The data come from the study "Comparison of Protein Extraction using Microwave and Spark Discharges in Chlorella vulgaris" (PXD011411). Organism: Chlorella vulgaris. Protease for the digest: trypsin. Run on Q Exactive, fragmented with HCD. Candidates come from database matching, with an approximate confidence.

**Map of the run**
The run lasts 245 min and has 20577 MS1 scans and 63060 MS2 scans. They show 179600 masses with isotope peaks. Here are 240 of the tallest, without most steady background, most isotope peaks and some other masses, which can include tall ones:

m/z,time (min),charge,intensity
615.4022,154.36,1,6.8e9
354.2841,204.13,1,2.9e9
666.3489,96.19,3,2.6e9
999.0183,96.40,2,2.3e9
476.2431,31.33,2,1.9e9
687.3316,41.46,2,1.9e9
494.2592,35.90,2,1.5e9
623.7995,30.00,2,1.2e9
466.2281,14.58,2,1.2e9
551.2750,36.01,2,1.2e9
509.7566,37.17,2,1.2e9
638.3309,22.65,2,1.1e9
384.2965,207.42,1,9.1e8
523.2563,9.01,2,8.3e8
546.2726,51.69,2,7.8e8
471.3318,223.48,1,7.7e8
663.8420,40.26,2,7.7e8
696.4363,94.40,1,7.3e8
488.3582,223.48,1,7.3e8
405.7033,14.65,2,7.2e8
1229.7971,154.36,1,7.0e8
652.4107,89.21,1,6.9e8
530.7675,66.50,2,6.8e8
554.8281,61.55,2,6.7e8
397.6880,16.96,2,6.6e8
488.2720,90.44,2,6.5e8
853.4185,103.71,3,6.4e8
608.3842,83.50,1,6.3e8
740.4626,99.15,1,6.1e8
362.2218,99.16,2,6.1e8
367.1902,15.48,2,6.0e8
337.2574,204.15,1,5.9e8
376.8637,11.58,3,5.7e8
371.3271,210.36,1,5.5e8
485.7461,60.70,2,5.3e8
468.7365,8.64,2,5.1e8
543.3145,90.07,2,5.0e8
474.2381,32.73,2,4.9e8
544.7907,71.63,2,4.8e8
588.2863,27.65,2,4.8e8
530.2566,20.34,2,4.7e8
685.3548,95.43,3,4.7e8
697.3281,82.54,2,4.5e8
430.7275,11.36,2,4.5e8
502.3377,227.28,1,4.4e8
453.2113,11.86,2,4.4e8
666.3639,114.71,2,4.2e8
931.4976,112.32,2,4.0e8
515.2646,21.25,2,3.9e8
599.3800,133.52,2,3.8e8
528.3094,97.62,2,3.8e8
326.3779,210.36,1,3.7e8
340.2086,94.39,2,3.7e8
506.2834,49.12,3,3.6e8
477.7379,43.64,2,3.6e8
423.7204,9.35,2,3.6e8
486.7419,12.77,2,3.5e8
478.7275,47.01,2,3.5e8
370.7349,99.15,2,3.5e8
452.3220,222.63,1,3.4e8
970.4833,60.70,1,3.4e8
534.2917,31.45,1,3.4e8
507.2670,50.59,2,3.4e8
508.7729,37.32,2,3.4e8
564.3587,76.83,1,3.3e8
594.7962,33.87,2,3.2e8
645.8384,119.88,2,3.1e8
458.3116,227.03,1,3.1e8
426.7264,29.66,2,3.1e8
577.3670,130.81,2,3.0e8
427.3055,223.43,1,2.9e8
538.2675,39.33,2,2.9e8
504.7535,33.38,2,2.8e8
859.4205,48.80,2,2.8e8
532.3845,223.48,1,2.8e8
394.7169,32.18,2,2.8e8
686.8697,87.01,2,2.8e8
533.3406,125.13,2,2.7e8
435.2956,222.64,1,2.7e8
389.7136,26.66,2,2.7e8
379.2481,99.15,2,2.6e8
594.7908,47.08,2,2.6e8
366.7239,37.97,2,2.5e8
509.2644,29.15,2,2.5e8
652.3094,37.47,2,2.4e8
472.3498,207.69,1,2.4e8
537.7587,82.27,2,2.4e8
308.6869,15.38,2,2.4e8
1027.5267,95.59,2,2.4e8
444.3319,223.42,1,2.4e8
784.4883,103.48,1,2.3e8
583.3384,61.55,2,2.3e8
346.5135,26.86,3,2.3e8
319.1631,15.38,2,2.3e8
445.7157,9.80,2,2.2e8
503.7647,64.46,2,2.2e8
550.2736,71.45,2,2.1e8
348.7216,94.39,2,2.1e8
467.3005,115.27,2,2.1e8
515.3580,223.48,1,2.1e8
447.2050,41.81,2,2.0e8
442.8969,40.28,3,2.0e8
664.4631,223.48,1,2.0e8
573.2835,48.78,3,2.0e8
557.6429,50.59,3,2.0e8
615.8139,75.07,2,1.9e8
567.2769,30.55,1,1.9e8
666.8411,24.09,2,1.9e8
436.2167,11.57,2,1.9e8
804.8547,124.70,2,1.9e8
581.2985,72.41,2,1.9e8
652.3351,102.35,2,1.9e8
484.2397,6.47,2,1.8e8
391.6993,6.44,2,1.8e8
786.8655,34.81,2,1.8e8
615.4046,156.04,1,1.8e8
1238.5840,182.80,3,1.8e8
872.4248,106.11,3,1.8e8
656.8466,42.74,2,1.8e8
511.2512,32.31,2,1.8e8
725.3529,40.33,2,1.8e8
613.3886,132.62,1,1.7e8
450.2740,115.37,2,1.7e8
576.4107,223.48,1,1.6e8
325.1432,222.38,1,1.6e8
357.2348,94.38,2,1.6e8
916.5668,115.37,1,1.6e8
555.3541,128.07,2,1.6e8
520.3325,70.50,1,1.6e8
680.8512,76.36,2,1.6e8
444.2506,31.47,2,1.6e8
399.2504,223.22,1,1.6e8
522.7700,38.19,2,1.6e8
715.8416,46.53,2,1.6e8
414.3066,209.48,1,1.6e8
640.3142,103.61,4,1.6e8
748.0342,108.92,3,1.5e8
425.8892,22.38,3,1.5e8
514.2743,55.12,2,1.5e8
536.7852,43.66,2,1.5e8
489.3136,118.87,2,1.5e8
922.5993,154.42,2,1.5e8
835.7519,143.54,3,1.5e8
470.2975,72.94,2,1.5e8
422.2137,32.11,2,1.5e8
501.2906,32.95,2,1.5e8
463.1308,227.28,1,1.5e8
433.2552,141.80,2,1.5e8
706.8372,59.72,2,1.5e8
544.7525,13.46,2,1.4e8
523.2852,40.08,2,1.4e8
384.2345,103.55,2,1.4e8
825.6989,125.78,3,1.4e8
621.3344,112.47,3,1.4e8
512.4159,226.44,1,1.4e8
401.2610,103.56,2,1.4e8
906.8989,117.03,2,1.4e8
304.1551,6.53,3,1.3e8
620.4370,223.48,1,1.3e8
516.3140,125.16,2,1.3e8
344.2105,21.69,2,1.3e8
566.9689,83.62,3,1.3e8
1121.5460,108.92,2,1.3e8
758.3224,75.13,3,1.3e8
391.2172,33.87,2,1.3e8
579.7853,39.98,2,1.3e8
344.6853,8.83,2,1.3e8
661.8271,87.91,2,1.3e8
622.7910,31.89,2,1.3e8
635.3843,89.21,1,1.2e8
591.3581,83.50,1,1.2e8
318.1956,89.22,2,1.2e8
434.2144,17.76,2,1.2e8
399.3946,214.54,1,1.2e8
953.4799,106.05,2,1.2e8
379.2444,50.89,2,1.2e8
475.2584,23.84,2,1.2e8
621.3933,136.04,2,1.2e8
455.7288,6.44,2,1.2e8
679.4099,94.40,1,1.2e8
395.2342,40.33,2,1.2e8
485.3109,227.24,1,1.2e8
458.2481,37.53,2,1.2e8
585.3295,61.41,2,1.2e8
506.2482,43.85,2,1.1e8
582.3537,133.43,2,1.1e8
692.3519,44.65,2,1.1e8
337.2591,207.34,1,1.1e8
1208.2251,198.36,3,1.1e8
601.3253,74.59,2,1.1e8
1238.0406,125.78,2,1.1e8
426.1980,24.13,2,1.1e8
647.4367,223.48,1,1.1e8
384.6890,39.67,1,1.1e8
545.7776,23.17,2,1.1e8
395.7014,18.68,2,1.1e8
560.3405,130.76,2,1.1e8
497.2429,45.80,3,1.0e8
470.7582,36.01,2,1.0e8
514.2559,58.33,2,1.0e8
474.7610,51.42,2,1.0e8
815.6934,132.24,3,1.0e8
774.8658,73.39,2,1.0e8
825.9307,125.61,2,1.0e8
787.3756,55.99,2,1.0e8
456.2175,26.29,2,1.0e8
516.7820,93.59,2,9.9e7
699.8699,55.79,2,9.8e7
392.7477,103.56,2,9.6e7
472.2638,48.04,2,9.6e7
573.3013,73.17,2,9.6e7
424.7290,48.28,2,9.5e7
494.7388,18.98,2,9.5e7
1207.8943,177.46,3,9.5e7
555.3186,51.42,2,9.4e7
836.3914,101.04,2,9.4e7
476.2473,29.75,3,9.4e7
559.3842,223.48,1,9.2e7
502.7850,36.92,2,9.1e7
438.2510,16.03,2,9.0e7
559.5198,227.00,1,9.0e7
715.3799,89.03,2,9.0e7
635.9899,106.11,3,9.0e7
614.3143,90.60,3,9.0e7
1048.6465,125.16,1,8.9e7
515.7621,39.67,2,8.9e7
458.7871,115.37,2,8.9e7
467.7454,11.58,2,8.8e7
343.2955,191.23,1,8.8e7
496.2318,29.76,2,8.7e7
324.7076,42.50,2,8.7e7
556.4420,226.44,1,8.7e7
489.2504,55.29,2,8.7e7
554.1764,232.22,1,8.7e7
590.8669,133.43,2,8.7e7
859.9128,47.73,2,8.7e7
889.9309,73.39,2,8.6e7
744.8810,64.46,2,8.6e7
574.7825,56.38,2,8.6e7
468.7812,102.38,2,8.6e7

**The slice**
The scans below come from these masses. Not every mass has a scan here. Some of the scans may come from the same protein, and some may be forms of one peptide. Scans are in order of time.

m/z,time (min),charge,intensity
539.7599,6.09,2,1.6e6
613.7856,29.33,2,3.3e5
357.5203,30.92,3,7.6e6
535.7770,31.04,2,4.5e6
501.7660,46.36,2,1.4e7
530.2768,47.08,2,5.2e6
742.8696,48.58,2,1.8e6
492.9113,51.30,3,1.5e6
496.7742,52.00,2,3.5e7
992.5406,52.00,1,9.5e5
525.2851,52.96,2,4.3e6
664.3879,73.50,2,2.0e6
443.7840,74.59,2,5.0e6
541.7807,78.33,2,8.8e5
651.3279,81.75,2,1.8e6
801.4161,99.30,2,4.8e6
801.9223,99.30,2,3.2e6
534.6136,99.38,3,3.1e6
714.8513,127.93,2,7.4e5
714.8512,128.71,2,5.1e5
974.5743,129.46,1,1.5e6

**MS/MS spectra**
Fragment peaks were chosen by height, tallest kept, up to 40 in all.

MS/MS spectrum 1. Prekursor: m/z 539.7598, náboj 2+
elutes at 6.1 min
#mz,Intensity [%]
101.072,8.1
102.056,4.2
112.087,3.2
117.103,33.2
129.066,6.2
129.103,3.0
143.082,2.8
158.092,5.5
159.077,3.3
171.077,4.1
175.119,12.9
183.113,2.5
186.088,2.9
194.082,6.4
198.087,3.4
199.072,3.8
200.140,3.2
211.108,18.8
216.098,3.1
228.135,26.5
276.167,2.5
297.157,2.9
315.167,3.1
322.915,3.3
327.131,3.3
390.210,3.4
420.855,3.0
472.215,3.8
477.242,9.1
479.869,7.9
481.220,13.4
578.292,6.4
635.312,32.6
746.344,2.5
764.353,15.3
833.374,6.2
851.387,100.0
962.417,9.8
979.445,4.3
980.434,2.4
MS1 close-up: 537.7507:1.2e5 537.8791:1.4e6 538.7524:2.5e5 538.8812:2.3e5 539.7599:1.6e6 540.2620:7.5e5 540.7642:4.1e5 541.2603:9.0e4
Match: VQSEGTSNTR [99%]
From: Uncharacterized protein (D9Q98_002023, A0A9D4TW23)
Marked peaks: 175.12 (y1); 276.17 (y2); 390.21 (y3); 477.24 (y4); 578.29 (y5); 635.31 (y6); 764.35 (y7); 851.39 (y8); 979.45 (y9); 228.14 (b2); 315.17 (b3); 158.09 (y1-NH3); 746.34 (y7-H2O); 833.37 (y8-H2O); 962.42 (y9-NH3); 481.22 (y9-H2O++); 211.11 (b2-NH3); 297.16 (b3-H2O); 200.14 (a2); 159.08 (internal GT); 198.09 (internal QS-H2O); 216.10 (internal QS); 101.07 (imm. Q); 102.06 (imm. E); 112.09 (imm. R-NH3)

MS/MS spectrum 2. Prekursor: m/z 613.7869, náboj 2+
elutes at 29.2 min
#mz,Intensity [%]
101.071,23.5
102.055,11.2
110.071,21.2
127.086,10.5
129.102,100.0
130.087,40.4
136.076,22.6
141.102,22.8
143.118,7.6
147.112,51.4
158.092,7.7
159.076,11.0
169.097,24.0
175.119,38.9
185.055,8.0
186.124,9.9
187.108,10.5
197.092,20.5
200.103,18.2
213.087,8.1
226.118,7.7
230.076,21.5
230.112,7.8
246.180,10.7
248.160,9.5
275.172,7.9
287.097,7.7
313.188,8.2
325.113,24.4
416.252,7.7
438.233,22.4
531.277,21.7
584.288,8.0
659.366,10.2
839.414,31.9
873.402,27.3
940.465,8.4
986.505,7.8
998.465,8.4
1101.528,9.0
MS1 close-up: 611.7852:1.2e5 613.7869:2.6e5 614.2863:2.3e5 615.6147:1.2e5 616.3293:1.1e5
Match: DNGTGGSSIYGAK [90%]
From: Peptidyl-prolyl cis-trans isomerase (D9Q98_003112, A0A9D4YYG4)
Marked peaks: 147.11 (y1); 275.17 (y3); 438.23 (y4); 839.41 (y9); 940.47 (y10); 230.08 (b2); 287.10 (b3); 129.10 (y1-H2O); 130.09 (y1-NH3); 136.08 (imm. Y)

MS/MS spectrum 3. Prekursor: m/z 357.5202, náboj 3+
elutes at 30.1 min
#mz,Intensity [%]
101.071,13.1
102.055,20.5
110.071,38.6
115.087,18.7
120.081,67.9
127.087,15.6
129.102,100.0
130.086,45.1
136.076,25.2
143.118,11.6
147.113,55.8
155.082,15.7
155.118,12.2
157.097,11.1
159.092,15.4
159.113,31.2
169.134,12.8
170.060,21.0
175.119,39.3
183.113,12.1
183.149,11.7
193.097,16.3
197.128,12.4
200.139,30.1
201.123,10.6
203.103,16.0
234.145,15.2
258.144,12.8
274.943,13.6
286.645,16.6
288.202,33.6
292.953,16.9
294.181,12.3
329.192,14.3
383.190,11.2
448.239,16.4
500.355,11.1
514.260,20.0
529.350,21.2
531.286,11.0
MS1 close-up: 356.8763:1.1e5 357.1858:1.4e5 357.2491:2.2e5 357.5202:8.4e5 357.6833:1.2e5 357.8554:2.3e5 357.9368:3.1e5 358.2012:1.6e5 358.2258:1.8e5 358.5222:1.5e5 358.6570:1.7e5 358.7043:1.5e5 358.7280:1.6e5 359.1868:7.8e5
Match: NLTEVTHEK [90%]
From: Uncharacterized protein (D9Q98_002023, A0A9D4TW23)
Marked peaks: 147.11 (y1); 514.26 (y4); 129.10 (y1-H2O); 130.09 (y1-NH3); 258.14 (y2-H2O); 200.14 (a2); 102.06 (imm. E); 110.07 (imm. H)

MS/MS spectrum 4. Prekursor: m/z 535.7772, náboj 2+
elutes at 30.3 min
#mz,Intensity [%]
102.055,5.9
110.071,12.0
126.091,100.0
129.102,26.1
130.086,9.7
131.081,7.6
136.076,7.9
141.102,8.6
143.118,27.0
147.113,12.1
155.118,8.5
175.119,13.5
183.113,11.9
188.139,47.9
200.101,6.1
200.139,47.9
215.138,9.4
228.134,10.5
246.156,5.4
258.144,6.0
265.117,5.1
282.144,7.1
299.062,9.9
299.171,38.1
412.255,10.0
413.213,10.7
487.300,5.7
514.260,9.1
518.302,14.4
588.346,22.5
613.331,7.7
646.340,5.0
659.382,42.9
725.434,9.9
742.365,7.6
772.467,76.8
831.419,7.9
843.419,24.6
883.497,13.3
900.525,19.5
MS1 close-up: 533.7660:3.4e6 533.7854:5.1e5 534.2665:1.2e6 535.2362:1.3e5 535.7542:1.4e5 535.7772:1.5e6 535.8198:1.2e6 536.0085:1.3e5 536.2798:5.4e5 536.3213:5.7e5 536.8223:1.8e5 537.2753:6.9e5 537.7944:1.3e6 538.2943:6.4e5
Match: NLTEVTHEK [99%]
From: Uncharacterized protein (D9Q98_002023, A0A9D4TW23)
Marked peaks: 147.11 (y1); 413.21 (y3); 514.26 (y4); 613.33 (y5); 742.37 (y6); 843.42 (y7); 228.13 (b2); 129.10 (y1-H2O); 130.09 (y1-NH3); 258.14 (y2-H2O); 200.14 (a2); 102.06 (imm. E); 110.07 (imm. H)

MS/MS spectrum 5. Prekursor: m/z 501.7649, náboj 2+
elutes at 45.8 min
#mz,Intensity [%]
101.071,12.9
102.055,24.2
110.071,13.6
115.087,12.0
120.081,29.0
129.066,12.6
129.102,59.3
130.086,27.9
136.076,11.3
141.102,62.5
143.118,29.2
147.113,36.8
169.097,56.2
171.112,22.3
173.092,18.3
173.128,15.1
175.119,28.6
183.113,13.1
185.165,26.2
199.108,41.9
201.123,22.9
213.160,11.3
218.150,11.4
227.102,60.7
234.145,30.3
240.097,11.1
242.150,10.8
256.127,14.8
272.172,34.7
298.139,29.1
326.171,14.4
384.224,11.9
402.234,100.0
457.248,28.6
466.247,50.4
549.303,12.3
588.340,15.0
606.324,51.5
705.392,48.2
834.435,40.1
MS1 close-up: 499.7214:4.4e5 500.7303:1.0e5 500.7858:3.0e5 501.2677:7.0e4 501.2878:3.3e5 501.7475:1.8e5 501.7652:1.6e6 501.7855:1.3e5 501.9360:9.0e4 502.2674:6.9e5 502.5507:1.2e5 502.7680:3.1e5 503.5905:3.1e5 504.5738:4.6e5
Match: APEVGFPASK [99%]
From: Uncharacterized protein (D9Q98_002023, A0A9D4TW23)
Marked peaks: 147.11 (y1); 234.15 (y2); 402.23 (y4); 549.30 (y5); 606.32 (y6); 705.39 (y7); 834.44 (y8); 466.25 (y9++); 169.10 (b2); 298.14 (b3); 129.10 (y1-H2O); 130.09 (y1-NH3); 384.22 (y4-H2O); 141.10 (a2); 199.11 (internal PE-CO); 227.10 (internal PE); 256.13 (internal PAS); 326.17 (internal PEV); 102.06 (imm. E); 120.08 (imm. F)

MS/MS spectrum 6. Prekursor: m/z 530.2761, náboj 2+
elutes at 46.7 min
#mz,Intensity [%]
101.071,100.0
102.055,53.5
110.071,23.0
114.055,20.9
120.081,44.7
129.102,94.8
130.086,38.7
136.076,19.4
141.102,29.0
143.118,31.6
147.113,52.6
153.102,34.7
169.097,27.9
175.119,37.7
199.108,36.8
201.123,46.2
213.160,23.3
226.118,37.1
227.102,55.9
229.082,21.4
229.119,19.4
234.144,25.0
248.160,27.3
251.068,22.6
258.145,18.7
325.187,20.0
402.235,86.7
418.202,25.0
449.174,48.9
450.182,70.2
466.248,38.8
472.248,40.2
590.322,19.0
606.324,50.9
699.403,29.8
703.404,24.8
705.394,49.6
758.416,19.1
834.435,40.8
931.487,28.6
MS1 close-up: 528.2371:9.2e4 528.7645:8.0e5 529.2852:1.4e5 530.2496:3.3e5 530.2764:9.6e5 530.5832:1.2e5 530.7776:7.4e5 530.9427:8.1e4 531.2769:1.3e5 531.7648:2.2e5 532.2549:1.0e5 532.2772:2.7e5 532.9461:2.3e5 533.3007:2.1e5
Relative to scan 5, the neutral mass is about 57.02 Da heavier. The peaks in common include that scan's y1, y2, y4, y6, y7, y8 and y9++. Shifted by that mass: scan 5's b2 to 226.12.
Match: [+57.0215]-APEVGFPASK [80%]
From: Uncharacterized protein (D9Q98_002023, A0A9D4TW23), if the peptide is right
Marked peaks: 147.11 (y1); 234.14 (y2); 402.24 (y4); 606.32 (y6); 705.39 (y7); 834.44 (y8); 931.49 (y9); 466.25 (y9++); 226.12 (b2); 129.10 (y1-H2O); 130.09 (y1-NH3); 101.07 (a1); 102.06 (imm. E); 120.08 (imm. F)

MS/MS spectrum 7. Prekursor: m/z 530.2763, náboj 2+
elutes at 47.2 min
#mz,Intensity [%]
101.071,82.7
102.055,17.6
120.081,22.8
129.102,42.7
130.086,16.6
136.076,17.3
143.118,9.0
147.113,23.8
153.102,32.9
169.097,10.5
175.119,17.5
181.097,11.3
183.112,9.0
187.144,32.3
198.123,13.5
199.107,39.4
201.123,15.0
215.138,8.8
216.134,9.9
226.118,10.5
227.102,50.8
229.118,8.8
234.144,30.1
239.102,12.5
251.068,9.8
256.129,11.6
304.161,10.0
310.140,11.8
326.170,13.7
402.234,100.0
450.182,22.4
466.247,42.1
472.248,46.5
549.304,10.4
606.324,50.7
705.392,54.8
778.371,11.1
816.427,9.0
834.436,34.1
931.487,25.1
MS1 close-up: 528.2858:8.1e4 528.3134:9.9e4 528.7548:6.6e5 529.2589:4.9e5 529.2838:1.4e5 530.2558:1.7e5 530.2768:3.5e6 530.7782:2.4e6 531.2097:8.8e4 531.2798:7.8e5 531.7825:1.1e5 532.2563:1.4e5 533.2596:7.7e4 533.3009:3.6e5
Relative to scan 5, this peptide measures about 57.02 Da heavier. Shared peaks include that scan's y1, y2, y4, y5, y6, y7, y8 and y9++. Shifted by that mass: scan 5's b2 to 226.12.
Match: [+57.0215]-APEVGFPASK [85%]
From: Uncharacterized protein (D9Q98_002023, A0A9D4TW23)
Marked peaks: 147.11 (y1); 234.14 (y2); 402.23 (y4); 549.30 (y5); 606.32 (y6); 705.39 (y7); 834.44 (y8); 931.49 (y9); 466.25 (y9++); 226.12 (b2); 129.10 (y1-H2O); 130.09 (y1-NH3); 216.13 (y2-H2O); 816.43 (y8-H2O); 101.07 (a1); 198.12 (a2); 169.10 (internal PA); 199.11 (internal PE-CO); 201.12 (internal EV-CO); 227.10 (internal PE); 229.12 (internal EV); 256.13 (internal PAS); 326.17 (internal PEV); 102.06 (imm. E); 120.08 (imm. F)

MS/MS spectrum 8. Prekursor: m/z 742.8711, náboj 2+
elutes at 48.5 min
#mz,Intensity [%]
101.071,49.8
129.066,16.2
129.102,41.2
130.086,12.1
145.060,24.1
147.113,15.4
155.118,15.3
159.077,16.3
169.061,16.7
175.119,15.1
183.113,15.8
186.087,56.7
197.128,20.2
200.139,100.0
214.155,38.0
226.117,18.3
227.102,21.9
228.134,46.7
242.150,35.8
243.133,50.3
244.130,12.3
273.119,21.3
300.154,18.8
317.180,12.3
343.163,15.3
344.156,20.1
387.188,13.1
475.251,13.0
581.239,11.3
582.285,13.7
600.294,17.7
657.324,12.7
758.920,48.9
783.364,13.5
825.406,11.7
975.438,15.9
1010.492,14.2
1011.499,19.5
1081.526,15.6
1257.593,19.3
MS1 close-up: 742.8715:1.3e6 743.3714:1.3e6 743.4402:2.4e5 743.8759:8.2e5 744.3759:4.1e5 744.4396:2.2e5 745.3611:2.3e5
Match: NLDKEGPAGQASGQL [99%]
From: Uncharacterized protein (D9Q98_002023, A0A9D4TW23)
Marked peaks: 317.18 (y3); 475.25 (y5); 1257.59 (y13); 228.13 (b2); 343.16 (b3); 600.29 (b5); 657.32 (b6); 825.41 (b8); 1010.49 (b10); 1081.53 (b11); 242.15 (y2-H2O); 243.13 (y2-NH3); 300.15 (y3-NH3); 387.19 (y4-NH3); 582.29 (b5-H2O); 200.14 (a2); 226.12 (internal GPA); 273.12 (internal SGQ); 344.16 (internal GQAS); 101.07 (imm. Q)

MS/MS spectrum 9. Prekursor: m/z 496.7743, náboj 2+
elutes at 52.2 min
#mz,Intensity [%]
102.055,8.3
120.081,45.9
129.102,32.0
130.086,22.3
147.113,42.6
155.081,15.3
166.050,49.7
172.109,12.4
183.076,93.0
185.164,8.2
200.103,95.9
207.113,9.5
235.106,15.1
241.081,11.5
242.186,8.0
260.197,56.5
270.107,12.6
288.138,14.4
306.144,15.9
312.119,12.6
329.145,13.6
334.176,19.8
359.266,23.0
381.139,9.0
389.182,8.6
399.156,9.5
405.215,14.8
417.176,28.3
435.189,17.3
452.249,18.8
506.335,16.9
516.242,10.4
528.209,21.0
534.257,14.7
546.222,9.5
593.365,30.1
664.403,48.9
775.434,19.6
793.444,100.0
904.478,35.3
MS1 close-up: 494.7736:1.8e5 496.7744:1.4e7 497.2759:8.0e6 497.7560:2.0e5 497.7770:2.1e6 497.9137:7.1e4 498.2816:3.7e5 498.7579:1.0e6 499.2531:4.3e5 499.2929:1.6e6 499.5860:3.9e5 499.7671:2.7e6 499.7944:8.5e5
Match: AQEASFVLK [99%]
From: PSI-G (D9Q98_001880, A0A9D4TVG8)
Marked peaks: 147.11 (y1); 260.20 (y2); 359.27 (y3); 506.34 (y4); 593.37 (y5); 664.40 (y6); 793.44 (y7); 200.10 (b2); 329.15 (b3); 129.10 (y1-H2O); 130.09 (y1-NH3); 242.19 (y2-H2O); 775.43 (y7-H2O); 904.48 (y8-NH3); 452.25 (y8-H2O++); 183.08 (b2-NH3); 312.12 (b3-NH3); 172.11 (a2); 207.11 (internal SF-CO); 235.11 (internal SF); 306.14 (internal ASF); 334.18 (internal SFV); 405.22 (internal ASFV); 435.19 (internal EASF); 102.06 (imm. E); 120.08 (imm. F)

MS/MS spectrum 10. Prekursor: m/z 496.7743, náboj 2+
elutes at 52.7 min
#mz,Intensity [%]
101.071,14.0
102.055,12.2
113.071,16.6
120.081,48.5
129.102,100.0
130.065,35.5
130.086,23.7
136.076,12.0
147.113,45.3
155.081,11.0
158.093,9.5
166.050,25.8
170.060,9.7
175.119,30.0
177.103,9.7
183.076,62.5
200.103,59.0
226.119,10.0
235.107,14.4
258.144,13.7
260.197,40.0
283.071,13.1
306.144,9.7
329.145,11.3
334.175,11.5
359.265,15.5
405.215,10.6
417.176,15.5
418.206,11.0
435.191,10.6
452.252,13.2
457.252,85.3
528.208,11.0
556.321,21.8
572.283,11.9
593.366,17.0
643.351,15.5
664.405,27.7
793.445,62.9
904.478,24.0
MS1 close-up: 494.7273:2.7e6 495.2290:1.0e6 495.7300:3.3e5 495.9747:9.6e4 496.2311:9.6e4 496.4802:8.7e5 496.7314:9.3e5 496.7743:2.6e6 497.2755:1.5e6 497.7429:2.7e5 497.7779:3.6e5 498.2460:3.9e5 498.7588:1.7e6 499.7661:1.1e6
Same precursor as scan 9. The peaks in common include that scan's b2, b3, y1, y2, y3, y5, y6 and y7.
Match: AQEASFVLK [99%]
From: PSI-G (D9Q98_001880, A0A9D4TVG8)
Marked peaks: 147.11 (y1); 260.20 (y2); 359.27 (y3); 593.37 (y5); 664.41 (y6); 793.45 (y7); 200.10 (b2); 329.15 (b3); 129.10 (y1-H2O); 130.09 (y1-NH3); 904.48 (y8-NH3); 452.25 (y8-H2O++); 183.08 (b2-NH3); 235.11 (internal SF); 306.14 (internal ASF); 334.18 (internal SFV); 405.22 (internal ASFV); 101.07 (imm. Q); 102.06 (imm. E); 120.08 (imm. F)

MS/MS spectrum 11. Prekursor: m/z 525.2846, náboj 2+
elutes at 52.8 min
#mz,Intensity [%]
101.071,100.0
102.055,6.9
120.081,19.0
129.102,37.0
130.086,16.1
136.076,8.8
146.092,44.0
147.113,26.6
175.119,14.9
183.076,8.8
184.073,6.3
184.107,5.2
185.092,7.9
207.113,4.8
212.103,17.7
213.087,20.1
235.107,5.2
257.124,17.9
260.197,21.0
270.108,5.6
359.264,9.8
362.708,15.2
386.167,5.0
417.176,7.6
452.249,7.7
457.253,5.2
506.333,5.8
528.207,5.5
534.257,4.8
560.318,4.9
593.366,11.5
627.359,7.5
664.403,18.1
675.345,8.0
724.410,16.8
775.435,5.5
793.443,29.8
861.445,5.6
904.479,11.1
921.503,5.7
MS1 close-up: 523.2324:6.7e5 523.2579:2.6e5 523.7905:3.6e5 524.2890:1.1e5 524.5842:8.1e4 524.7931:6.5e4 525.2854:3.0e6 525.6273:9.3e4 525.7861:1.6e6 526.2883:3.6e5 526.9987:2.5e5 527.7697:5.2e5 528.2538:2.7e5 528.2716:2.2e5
Against scan 9, this peptide measures about 57.02 Da heavier. Recurring here: scan 9's y1, y2, y3, y4, y5, y6 and y7. Moved by the same mass: that scan's b2 to 257.12, b3 to 386.17.
Match: [+57.0215]-AQEASFVLK [90%]
From: PSI-G (D9Q98_001880, A0A9D4TVG8)
Marked peaks: 147.11 (y1); 260.20 (y2); 359.26 (y3); 506.33 (y4); 593.37 (y5); 664.40 (y6); 793.44 (y7); 921.50 (y8); 257.12 (b2); 386.17 (b3); 129.10 (y1-H2O); 130.09 (y1-NH3); 775.44 (y7-H2O); 904.48 (y8-NH3); 452.25 (y8-H2O++); 101.07 (a1); 207.11 (internal SF-CO); 235.11 (internal SF); 102.06 (imm. E); 120.08 (imm. F)

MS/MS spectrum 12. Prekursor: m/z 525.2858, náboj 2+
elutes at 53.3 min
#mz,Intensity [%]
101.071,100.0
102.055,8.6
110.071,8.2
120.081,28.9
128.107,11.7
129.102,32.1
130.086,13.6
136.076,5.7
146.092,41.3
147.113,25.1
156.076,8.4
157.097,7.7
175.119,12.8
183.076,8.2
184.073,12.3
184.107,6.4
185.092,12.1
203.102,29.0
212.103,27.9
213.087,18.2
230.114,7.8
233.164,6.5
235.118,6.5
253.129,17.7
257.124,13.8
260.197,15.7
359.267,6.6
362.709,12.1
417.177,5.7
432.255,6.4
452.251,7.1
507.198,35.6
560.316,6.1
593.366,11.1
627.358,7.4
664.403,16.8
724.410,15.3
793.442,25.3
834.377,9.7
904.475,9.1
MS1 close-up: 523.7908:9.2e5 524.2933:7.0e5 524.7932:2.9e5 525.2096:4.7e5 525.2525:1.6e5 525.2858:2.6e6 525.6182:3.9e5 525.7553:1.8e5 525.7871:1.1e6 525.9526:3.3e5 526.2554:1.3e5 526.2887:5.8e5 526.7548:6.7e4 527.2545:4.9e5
The same precursor as scan 11. Recurring here: scan 11's b2, y1, y2, y3, y5, y6 and y7.
Match: [+57.0215]-AQEASFVLK [75%]
From: PSI-G (D9Q98_001880, A0A9D4TVG8), if the peptide is right
Marked peaks: 147.11 (y1); 260.20 (y2); 359.27 (y3); 593.37 (y5); 664.40 (y6); 793.44 (y7); 257.12 (b2); 129.10 (y1-H2O); 130.09 (y1-NH3); 904.48 (y8-NH3); 452.25 (y8-H2O++); 101.07 (a1); 102.06 (imm. E); 120.08 (imm. F)

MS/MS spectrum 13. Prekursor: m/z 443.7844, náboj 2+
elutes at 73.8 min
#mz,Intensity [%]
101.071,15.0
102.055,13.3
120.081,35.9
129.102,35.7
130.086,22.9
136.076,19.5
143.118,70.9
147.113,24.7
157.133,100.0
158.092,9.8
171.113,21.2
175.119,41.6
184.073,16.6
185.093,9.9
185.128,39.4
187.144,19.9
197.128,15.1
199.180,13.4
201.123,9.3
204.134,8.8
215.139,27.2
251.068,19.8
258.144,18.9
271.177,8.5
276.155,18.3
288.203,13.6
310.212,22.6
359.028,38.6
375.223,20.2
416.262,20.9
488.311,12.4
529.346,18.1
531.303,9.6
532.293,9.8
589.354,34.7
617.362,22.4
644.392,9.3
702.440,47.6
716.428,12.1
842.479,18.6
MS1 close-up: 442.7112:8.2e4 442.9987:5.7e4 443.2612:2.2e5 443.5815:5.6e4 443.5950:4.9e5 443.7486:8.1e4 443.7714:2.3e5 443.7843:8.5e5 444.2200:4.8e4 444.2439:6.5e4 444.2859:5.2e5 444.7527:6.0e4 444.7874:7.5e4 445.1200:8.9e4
Match: ALLTLVEK [99%]
From: glutathione dehydrogenase (ascorbate) (D9Q98_001298, A0A9D4TZU3)
Marked peaks: 147.11 (y1); 276.16 (y2); 375.22 (y3); 488.31 (y4); 589.35 (y5); 702.44 (y6); 185.13 (b2); 129.10 (y1-H2O); 130.09 (y1-NH3); 258.14 (y2-H2O); 157.13 (a2); 102.06 (imm. E)

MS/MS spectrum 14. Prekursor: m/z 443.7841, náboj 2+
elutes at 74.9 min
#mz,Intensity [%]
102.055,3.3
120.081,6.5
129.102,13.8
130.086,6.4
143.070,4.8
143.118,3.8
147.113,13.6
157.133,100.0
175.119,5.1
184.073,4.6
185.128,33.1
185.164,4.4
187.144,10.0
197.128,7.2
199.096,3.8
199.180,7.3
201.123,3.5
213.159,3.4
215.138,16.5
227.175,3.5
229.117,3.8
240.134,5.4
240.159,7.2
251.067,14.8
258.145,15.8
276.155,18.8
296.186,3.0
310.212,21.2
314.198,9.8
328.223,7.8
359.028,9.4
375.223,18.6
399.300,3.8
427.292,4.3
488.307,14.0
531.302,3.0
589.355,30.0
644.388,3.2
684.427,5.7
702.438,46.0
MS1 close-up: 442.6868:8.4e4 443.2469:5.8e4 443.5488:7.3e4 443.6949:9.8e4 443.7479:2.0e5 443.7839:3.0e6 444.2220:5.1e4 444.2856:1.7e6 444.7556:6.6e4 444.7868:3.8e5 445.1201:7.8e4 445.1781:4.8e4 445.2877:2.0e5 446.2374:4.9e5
Same precursor as scan 13. Recurring here: that scan's b2, y1, y2, y3, y4, y5 and y6.
Match: ALLTLVEK [99%]
From: glutathione dehydrogenase (ascorbate) (D9Q98_001298, A0A9D4TZU3)
Marked peaks: 147.11 (y1); 276.16 (y2); 375.22 (y3); 488.31 (y4); 589.36 (y5); 702.44 (y6); 185.13 (b2); 129.10 (y1-H2O); 130.09 (y1-NH3); 258.15 (y2-H2O); 684.43 (y6-H2O); 157.13 (a2); 185.16 (internal LV-CO); 187.14 (internal LT-CO); 197.13 (internal LT-H2O); 199.18 (internal LL-CO); 201.12 (internal VE-CO); 213.16 (internal LV); 215.14 (internal LT); 227.18 (internal LL); 229.12 (internal VE); 310.21 (internal LLT-H2O); 328.22 (internal LLT); 427.29 (internal LTLV); 102.06 (imm. E)

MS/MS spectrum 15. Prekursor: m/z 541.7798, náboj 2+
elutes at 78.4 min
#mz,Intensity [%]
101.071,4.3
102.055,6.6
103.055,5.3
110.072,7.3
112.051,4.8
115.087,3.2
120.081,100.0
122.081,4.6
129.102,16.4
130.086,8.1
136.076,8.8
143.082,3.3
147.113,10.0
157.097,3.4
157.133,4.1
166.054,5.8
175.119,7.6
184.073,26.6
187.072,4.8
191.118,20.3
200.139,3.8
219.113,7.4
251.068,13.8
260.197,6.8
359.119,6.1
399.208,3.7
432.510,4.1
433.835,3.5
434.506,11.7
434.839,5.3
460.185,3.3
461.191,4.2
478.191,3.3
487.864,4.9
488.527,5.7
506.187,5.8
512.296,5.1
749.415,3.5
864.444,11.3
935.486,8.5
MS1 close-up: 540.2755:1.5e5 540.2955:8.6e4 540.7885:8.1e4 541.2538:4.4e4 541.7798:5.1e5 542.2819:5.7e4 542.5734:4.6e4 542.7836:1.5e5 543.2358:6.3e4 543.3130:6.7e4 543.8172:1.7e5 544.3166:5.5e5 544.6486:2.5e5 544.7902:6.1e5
Match: FADENFVLK [99%]
From: Peptidyl-prolyl cis-trans isomerase (D9Q98_003112, A0A9D4YYG4)
Marked peaks: 147.11 (y1); 260.20 (y2); 749.42 (y6); 864.44 (y7); 935.49 (y8); 219.11 (b2); 129.10 (y1-H2O); 130.09 (y1-NH3); 191.12 (a2); 187.07 (internal AD); 359.12 (internal DEN); 506.19 (internal DENF); 102.06 (imm. E); 120.08 (imm. F)

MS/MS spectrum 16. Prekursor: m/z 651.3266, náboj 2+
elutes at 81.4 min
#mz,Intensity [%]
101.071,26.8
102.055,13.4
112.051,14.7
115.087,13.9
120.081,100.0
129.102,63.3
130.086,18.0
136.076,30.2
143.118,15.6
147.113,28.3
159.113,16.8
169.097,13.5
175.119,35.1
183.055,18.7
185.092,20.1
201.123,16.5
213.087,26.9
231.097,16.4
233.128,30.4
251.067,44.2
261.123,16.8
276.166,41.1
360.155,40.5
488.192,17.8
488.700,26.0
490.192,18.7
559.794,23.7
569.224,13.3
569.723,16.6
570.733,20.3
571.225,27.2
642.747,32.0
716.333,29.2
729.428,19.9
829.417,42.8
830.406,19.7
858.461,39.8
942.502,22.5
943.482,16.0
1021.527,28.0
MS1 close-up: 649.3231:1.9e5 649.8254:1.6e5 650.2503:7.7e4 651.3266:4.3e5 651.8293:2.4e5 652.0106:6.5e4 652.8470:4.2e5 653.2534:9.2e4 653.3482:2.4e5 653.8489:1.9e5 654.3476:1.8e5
Match: DPFLINNPDTR [99%]
From: NodB homology domain-containing protein (D9Q98_004503, A0A9D4TPT4)
Marked peaks: 175.12 (y1); 276.17 (y2); 716.33 (y6); 829.42 (y7); 942.50 (y8); 213.09 (b2); 360.16 (b3); 185.09 (a2); 120.08 (imm. F)

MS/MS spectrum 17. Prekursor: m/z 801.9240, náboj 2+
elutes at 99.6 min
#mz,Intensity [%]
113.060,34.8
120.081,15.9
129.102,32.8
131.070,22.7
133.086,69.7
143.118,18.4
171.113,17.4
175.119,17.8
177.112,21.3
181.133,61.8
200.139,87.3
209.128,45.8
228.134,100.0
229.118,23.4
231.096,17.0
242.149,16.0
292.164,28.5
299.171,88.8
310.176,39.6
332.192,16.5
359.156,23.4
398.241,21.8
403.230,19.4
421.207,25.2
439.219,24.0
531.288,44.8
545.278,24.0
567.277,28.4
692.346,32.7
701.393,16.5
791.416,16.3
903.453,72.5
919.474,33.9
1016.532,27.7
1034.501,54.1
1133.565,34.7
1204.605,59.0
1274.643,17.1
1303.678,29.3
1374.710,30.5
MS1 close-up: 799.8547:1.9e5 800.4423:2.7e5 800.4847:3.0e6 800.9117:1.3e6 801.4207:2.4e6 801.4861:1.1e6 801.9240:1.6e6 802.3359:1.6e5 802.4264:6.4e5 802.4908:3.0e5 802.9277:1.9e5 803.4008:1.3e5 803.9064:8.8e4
Match: NIAVAVDQVFGQGQR as its M+1 isotope [99%]
From: 30S ribosomal protein 3, chloroplastic (D9Q98_007926, A0A9D4YU02)
Marked peaks: 175.12 (y1); 545.28 (y5); 692.35 (y6); 791.42 (y7); 919.47 (y8); 1034.50 (y9); 1133.57 (y10); 1204.61 (y11); 1303.68 (y12); 1374.71 (y13); 228.13 (b2); 299.17 (b3); 398.24 (b4); 200.14 (a2); 143.12 (internal AV-CO); 171.11 (internal AV); 242.15 (internal AVA); 120.08 (imm. F)

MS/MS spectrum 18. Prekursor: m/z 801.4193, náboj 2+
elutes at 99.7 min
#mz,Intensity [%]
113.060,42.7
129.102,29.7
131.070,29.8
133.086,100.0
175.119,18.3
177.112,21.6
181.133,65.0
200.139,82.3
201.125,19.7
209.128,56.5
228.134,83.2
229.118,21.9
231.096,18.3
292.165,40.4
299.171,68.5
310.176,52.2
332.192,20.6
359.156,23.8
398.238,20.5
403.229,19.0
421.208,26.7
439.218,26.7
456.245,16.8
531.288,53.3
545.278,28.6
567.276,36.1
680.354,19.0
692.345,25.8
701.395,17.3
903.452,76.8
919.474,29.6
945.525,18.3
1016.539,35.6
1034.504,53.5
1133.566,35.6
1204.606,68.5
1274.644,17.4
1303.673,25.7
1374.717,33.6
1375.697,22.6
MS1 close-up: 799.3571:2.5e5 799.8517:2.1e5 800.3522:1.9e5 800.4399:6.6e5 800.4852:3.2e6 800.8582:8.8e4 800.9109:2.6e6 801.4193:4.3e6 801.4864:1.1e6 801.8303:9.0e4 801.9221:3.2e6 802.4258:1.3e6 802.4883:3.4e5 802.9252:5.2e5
Match: NIAVAVDQVFGQGQR [99%]
From: 30S ribosomal protein 3, chloroplastic (D9Q98_007926, A0A9D4YU02)
Marked peaks: 175.12 (y1); 545.28 (y5); 692.35 (y6); 919.47 (y8); 1034.50 (y9); 1133.57 (y10); 1204.61 (y11); 1303.67 (y12); 1374.72 (y13); 228.13 (b2); 299.17 (b3); 398.24 (b4); 200.14 (a2)

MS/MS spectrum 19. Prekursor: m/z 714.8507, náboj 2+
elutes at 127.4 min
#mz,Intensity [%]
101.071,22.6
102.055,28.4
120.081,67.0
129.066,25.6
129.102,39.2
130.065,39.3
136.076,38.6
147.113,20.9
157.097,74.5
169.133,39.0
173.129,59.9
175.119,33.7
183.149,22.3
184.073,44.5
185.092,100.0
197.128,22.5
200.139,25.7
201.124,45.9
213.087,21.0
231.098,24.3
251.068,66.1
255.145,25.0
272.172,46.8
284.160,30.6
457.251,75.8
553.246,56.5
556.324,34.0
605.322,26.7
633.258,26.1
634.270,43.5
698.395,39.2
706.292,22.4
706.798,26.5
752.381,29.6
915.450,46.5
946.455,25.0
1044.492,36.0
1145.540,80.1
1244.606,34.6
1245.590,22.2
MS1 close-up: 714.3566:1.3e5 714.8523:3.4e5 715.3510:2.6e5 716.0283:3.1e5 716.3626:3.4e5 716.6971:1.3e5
Match: SPVTEYFFWPR [99%]
From: 30S ribosomal protein 3, chloroplastic (D9Q98_007926, A0A9D4YU02)
Marked peaks: 175.12 (y1); 272.17 (y2); 605.32 (y4); 752.38 (y5); 915.45 (y6); 1044.49 (y7); 1145.54 (y8); 1244.61 (y9); 185.09 (b2); 284.16 (b3); 255.15 (y2-NH3); 157.10 (a2); 169.13 (internal PV-CO); 173.13 (internal VT-CO); 197.13 (internal PV); 201.12 (internal VT); 213.09 (internal TE-H2O); 231.10 (internal TE); 102.06 (imm. E); 120.08 (imm. F); 136.08 (imm. Y)

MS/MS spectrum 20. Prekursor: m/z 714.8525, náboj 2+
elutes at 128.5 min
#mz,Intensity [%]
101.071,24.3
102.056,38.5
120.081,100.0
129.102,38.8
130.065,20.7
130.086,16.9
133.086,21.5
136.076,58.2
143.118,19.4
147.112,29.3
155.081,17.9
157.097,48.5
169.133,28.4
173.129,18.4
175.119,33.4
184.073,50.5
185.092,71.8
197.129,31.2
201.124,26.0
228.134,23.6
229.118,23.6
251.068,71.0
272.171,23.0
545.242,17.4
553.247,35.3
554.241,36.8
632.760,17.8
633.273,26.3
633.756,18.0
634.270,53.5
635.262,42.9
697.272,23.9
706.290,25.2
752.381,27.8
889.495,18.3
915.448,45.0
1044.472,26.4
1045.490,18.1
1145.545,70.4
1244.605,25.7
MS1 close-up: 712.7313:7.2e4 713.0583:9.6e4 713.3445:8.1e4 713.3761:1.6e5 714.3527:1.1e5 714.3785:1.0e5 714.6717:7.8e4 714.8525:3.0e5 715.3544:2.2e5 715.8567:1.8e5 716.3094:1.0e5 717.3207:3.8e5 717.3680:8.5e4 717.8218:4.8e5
The same precursor as scan 19. Shared peaks include that scan's b2, y1, y2, y5, y6, y8 and y9.
Match: SPVTEYFFWPR [99%]
From: 30S ribosomal protein 3, chloroplastic (D9Q98_007926, A0A9D4YU02)
Marked peaks: 175.12 (y1); 272.17 (y2); 752.38 (y5); 915.45 (y6); 1145.55 (y8); 1244.61 (y9); 185.09 (b2); 157.10 (a2); 102.06 (imm. E); 120.08 (imm. F); 136.08 (imm. Y)

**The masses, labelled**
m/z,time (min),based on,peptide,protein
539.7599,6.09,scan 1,VQSEGTSNTR,Uncharacterized protein (A0A9D4TW23)
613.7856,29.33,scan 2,DNGTGGSSIYGAK,Peptidyl-prolyl cis-trans isomerase (A0A9D4YYG4)
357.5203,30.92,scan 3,NLTEVTHEK,Uncharacterized protein (A0A9D4TW23)
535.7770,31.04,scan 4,NLTEVTHEK,Uncharacterized protein (A0A9D4TW23)
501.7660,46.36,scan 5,APEVGFPASK,Uncharacterized protein (A0A9D4TW23)
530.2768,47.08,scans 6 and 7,[+57.0215]-APEVGFPASK,Uncharacterized protein (A0A9D4TW23)
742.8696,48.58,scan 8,NLDKEGPAGQASGQL,Uncharacterized protein (A0A9D4TW23)
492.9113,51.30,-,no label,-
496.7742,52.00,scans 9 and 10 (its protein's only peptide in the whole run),AQEASFVLK,PSI-G (A0A9D4TVG8) (rests on one peptide)
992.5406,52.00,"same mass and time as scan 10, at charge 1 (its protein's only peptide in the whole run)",AQEASFVLK,PSI-G (A0A9D4TVG8) (rests on one peptide)
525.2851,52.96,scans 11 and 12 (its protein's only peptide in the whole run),[+57.0215]-AQEASFVLK,PSI-G (A0A9D4TVG8) (rests on one peptide)
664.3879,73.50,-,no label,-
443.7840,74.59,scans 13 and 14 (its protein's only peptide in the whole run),ALLTLVEK,glutathione dehydrogenase (ascorbate) (A0A9D4TZU3) (rests on one peptide)
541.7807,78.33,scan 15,FADENFVLK,Peptidyl-prolyl cis-trans isomerase (A0A9D4YYG4)
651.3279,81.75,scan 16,DPFLINNPDTR,NodB homology domain-containing protein (A0A9D4TPT4)
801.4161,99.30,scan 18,NIAVAVDQVFGQGQR,"30S ribosomal protein 3, chloroplastic (A0A9D4YU02)"
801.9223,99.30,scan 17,NIAVAVDQVFGQGQR as its M+1 isotope,"30S ribosomal protein 3, chloroplastic (A0A9D4YU02)"
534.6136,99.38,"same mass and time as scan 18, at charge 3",NIAVAVDQVFGQGQR,"30S ribosomal protein 3, chloroplastic (A0A9D4YU02)"
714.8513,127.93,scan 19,SPVTEYFFWPR,"30S ribosomal protein 3, chloroplastic (A0A9D4YU02)"
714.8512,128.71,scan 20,SPVTEYFFWPR,"30S ribosomal protein 3, chloroplastic (A0A9D4YU02)"
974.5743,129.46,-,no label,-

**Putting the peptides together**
- Scans 1, 3, 4, 5, 7 and 8: 4 peptides of Uncharacterized protein (D9Q98_002023, A0A9D4TW23). These scans cover residues 336-379 of its 379 residues. Scan 6 may belong here too.
- Scans 2 and 15: 2 peptides of Peptidyl-prolyl cis-trans isomerase (D9Q98_003112, A0A9D4YYG4). These scans cover residues 103-124 of its 274 residues.
- Scans 17, 18, 19 and 20: 2 peptides of 30S ribosomal protein 3, chloroplastic (D9Q98_007926, A0A9D4YU02). These scans cover residues 124-149 of its 208 residues.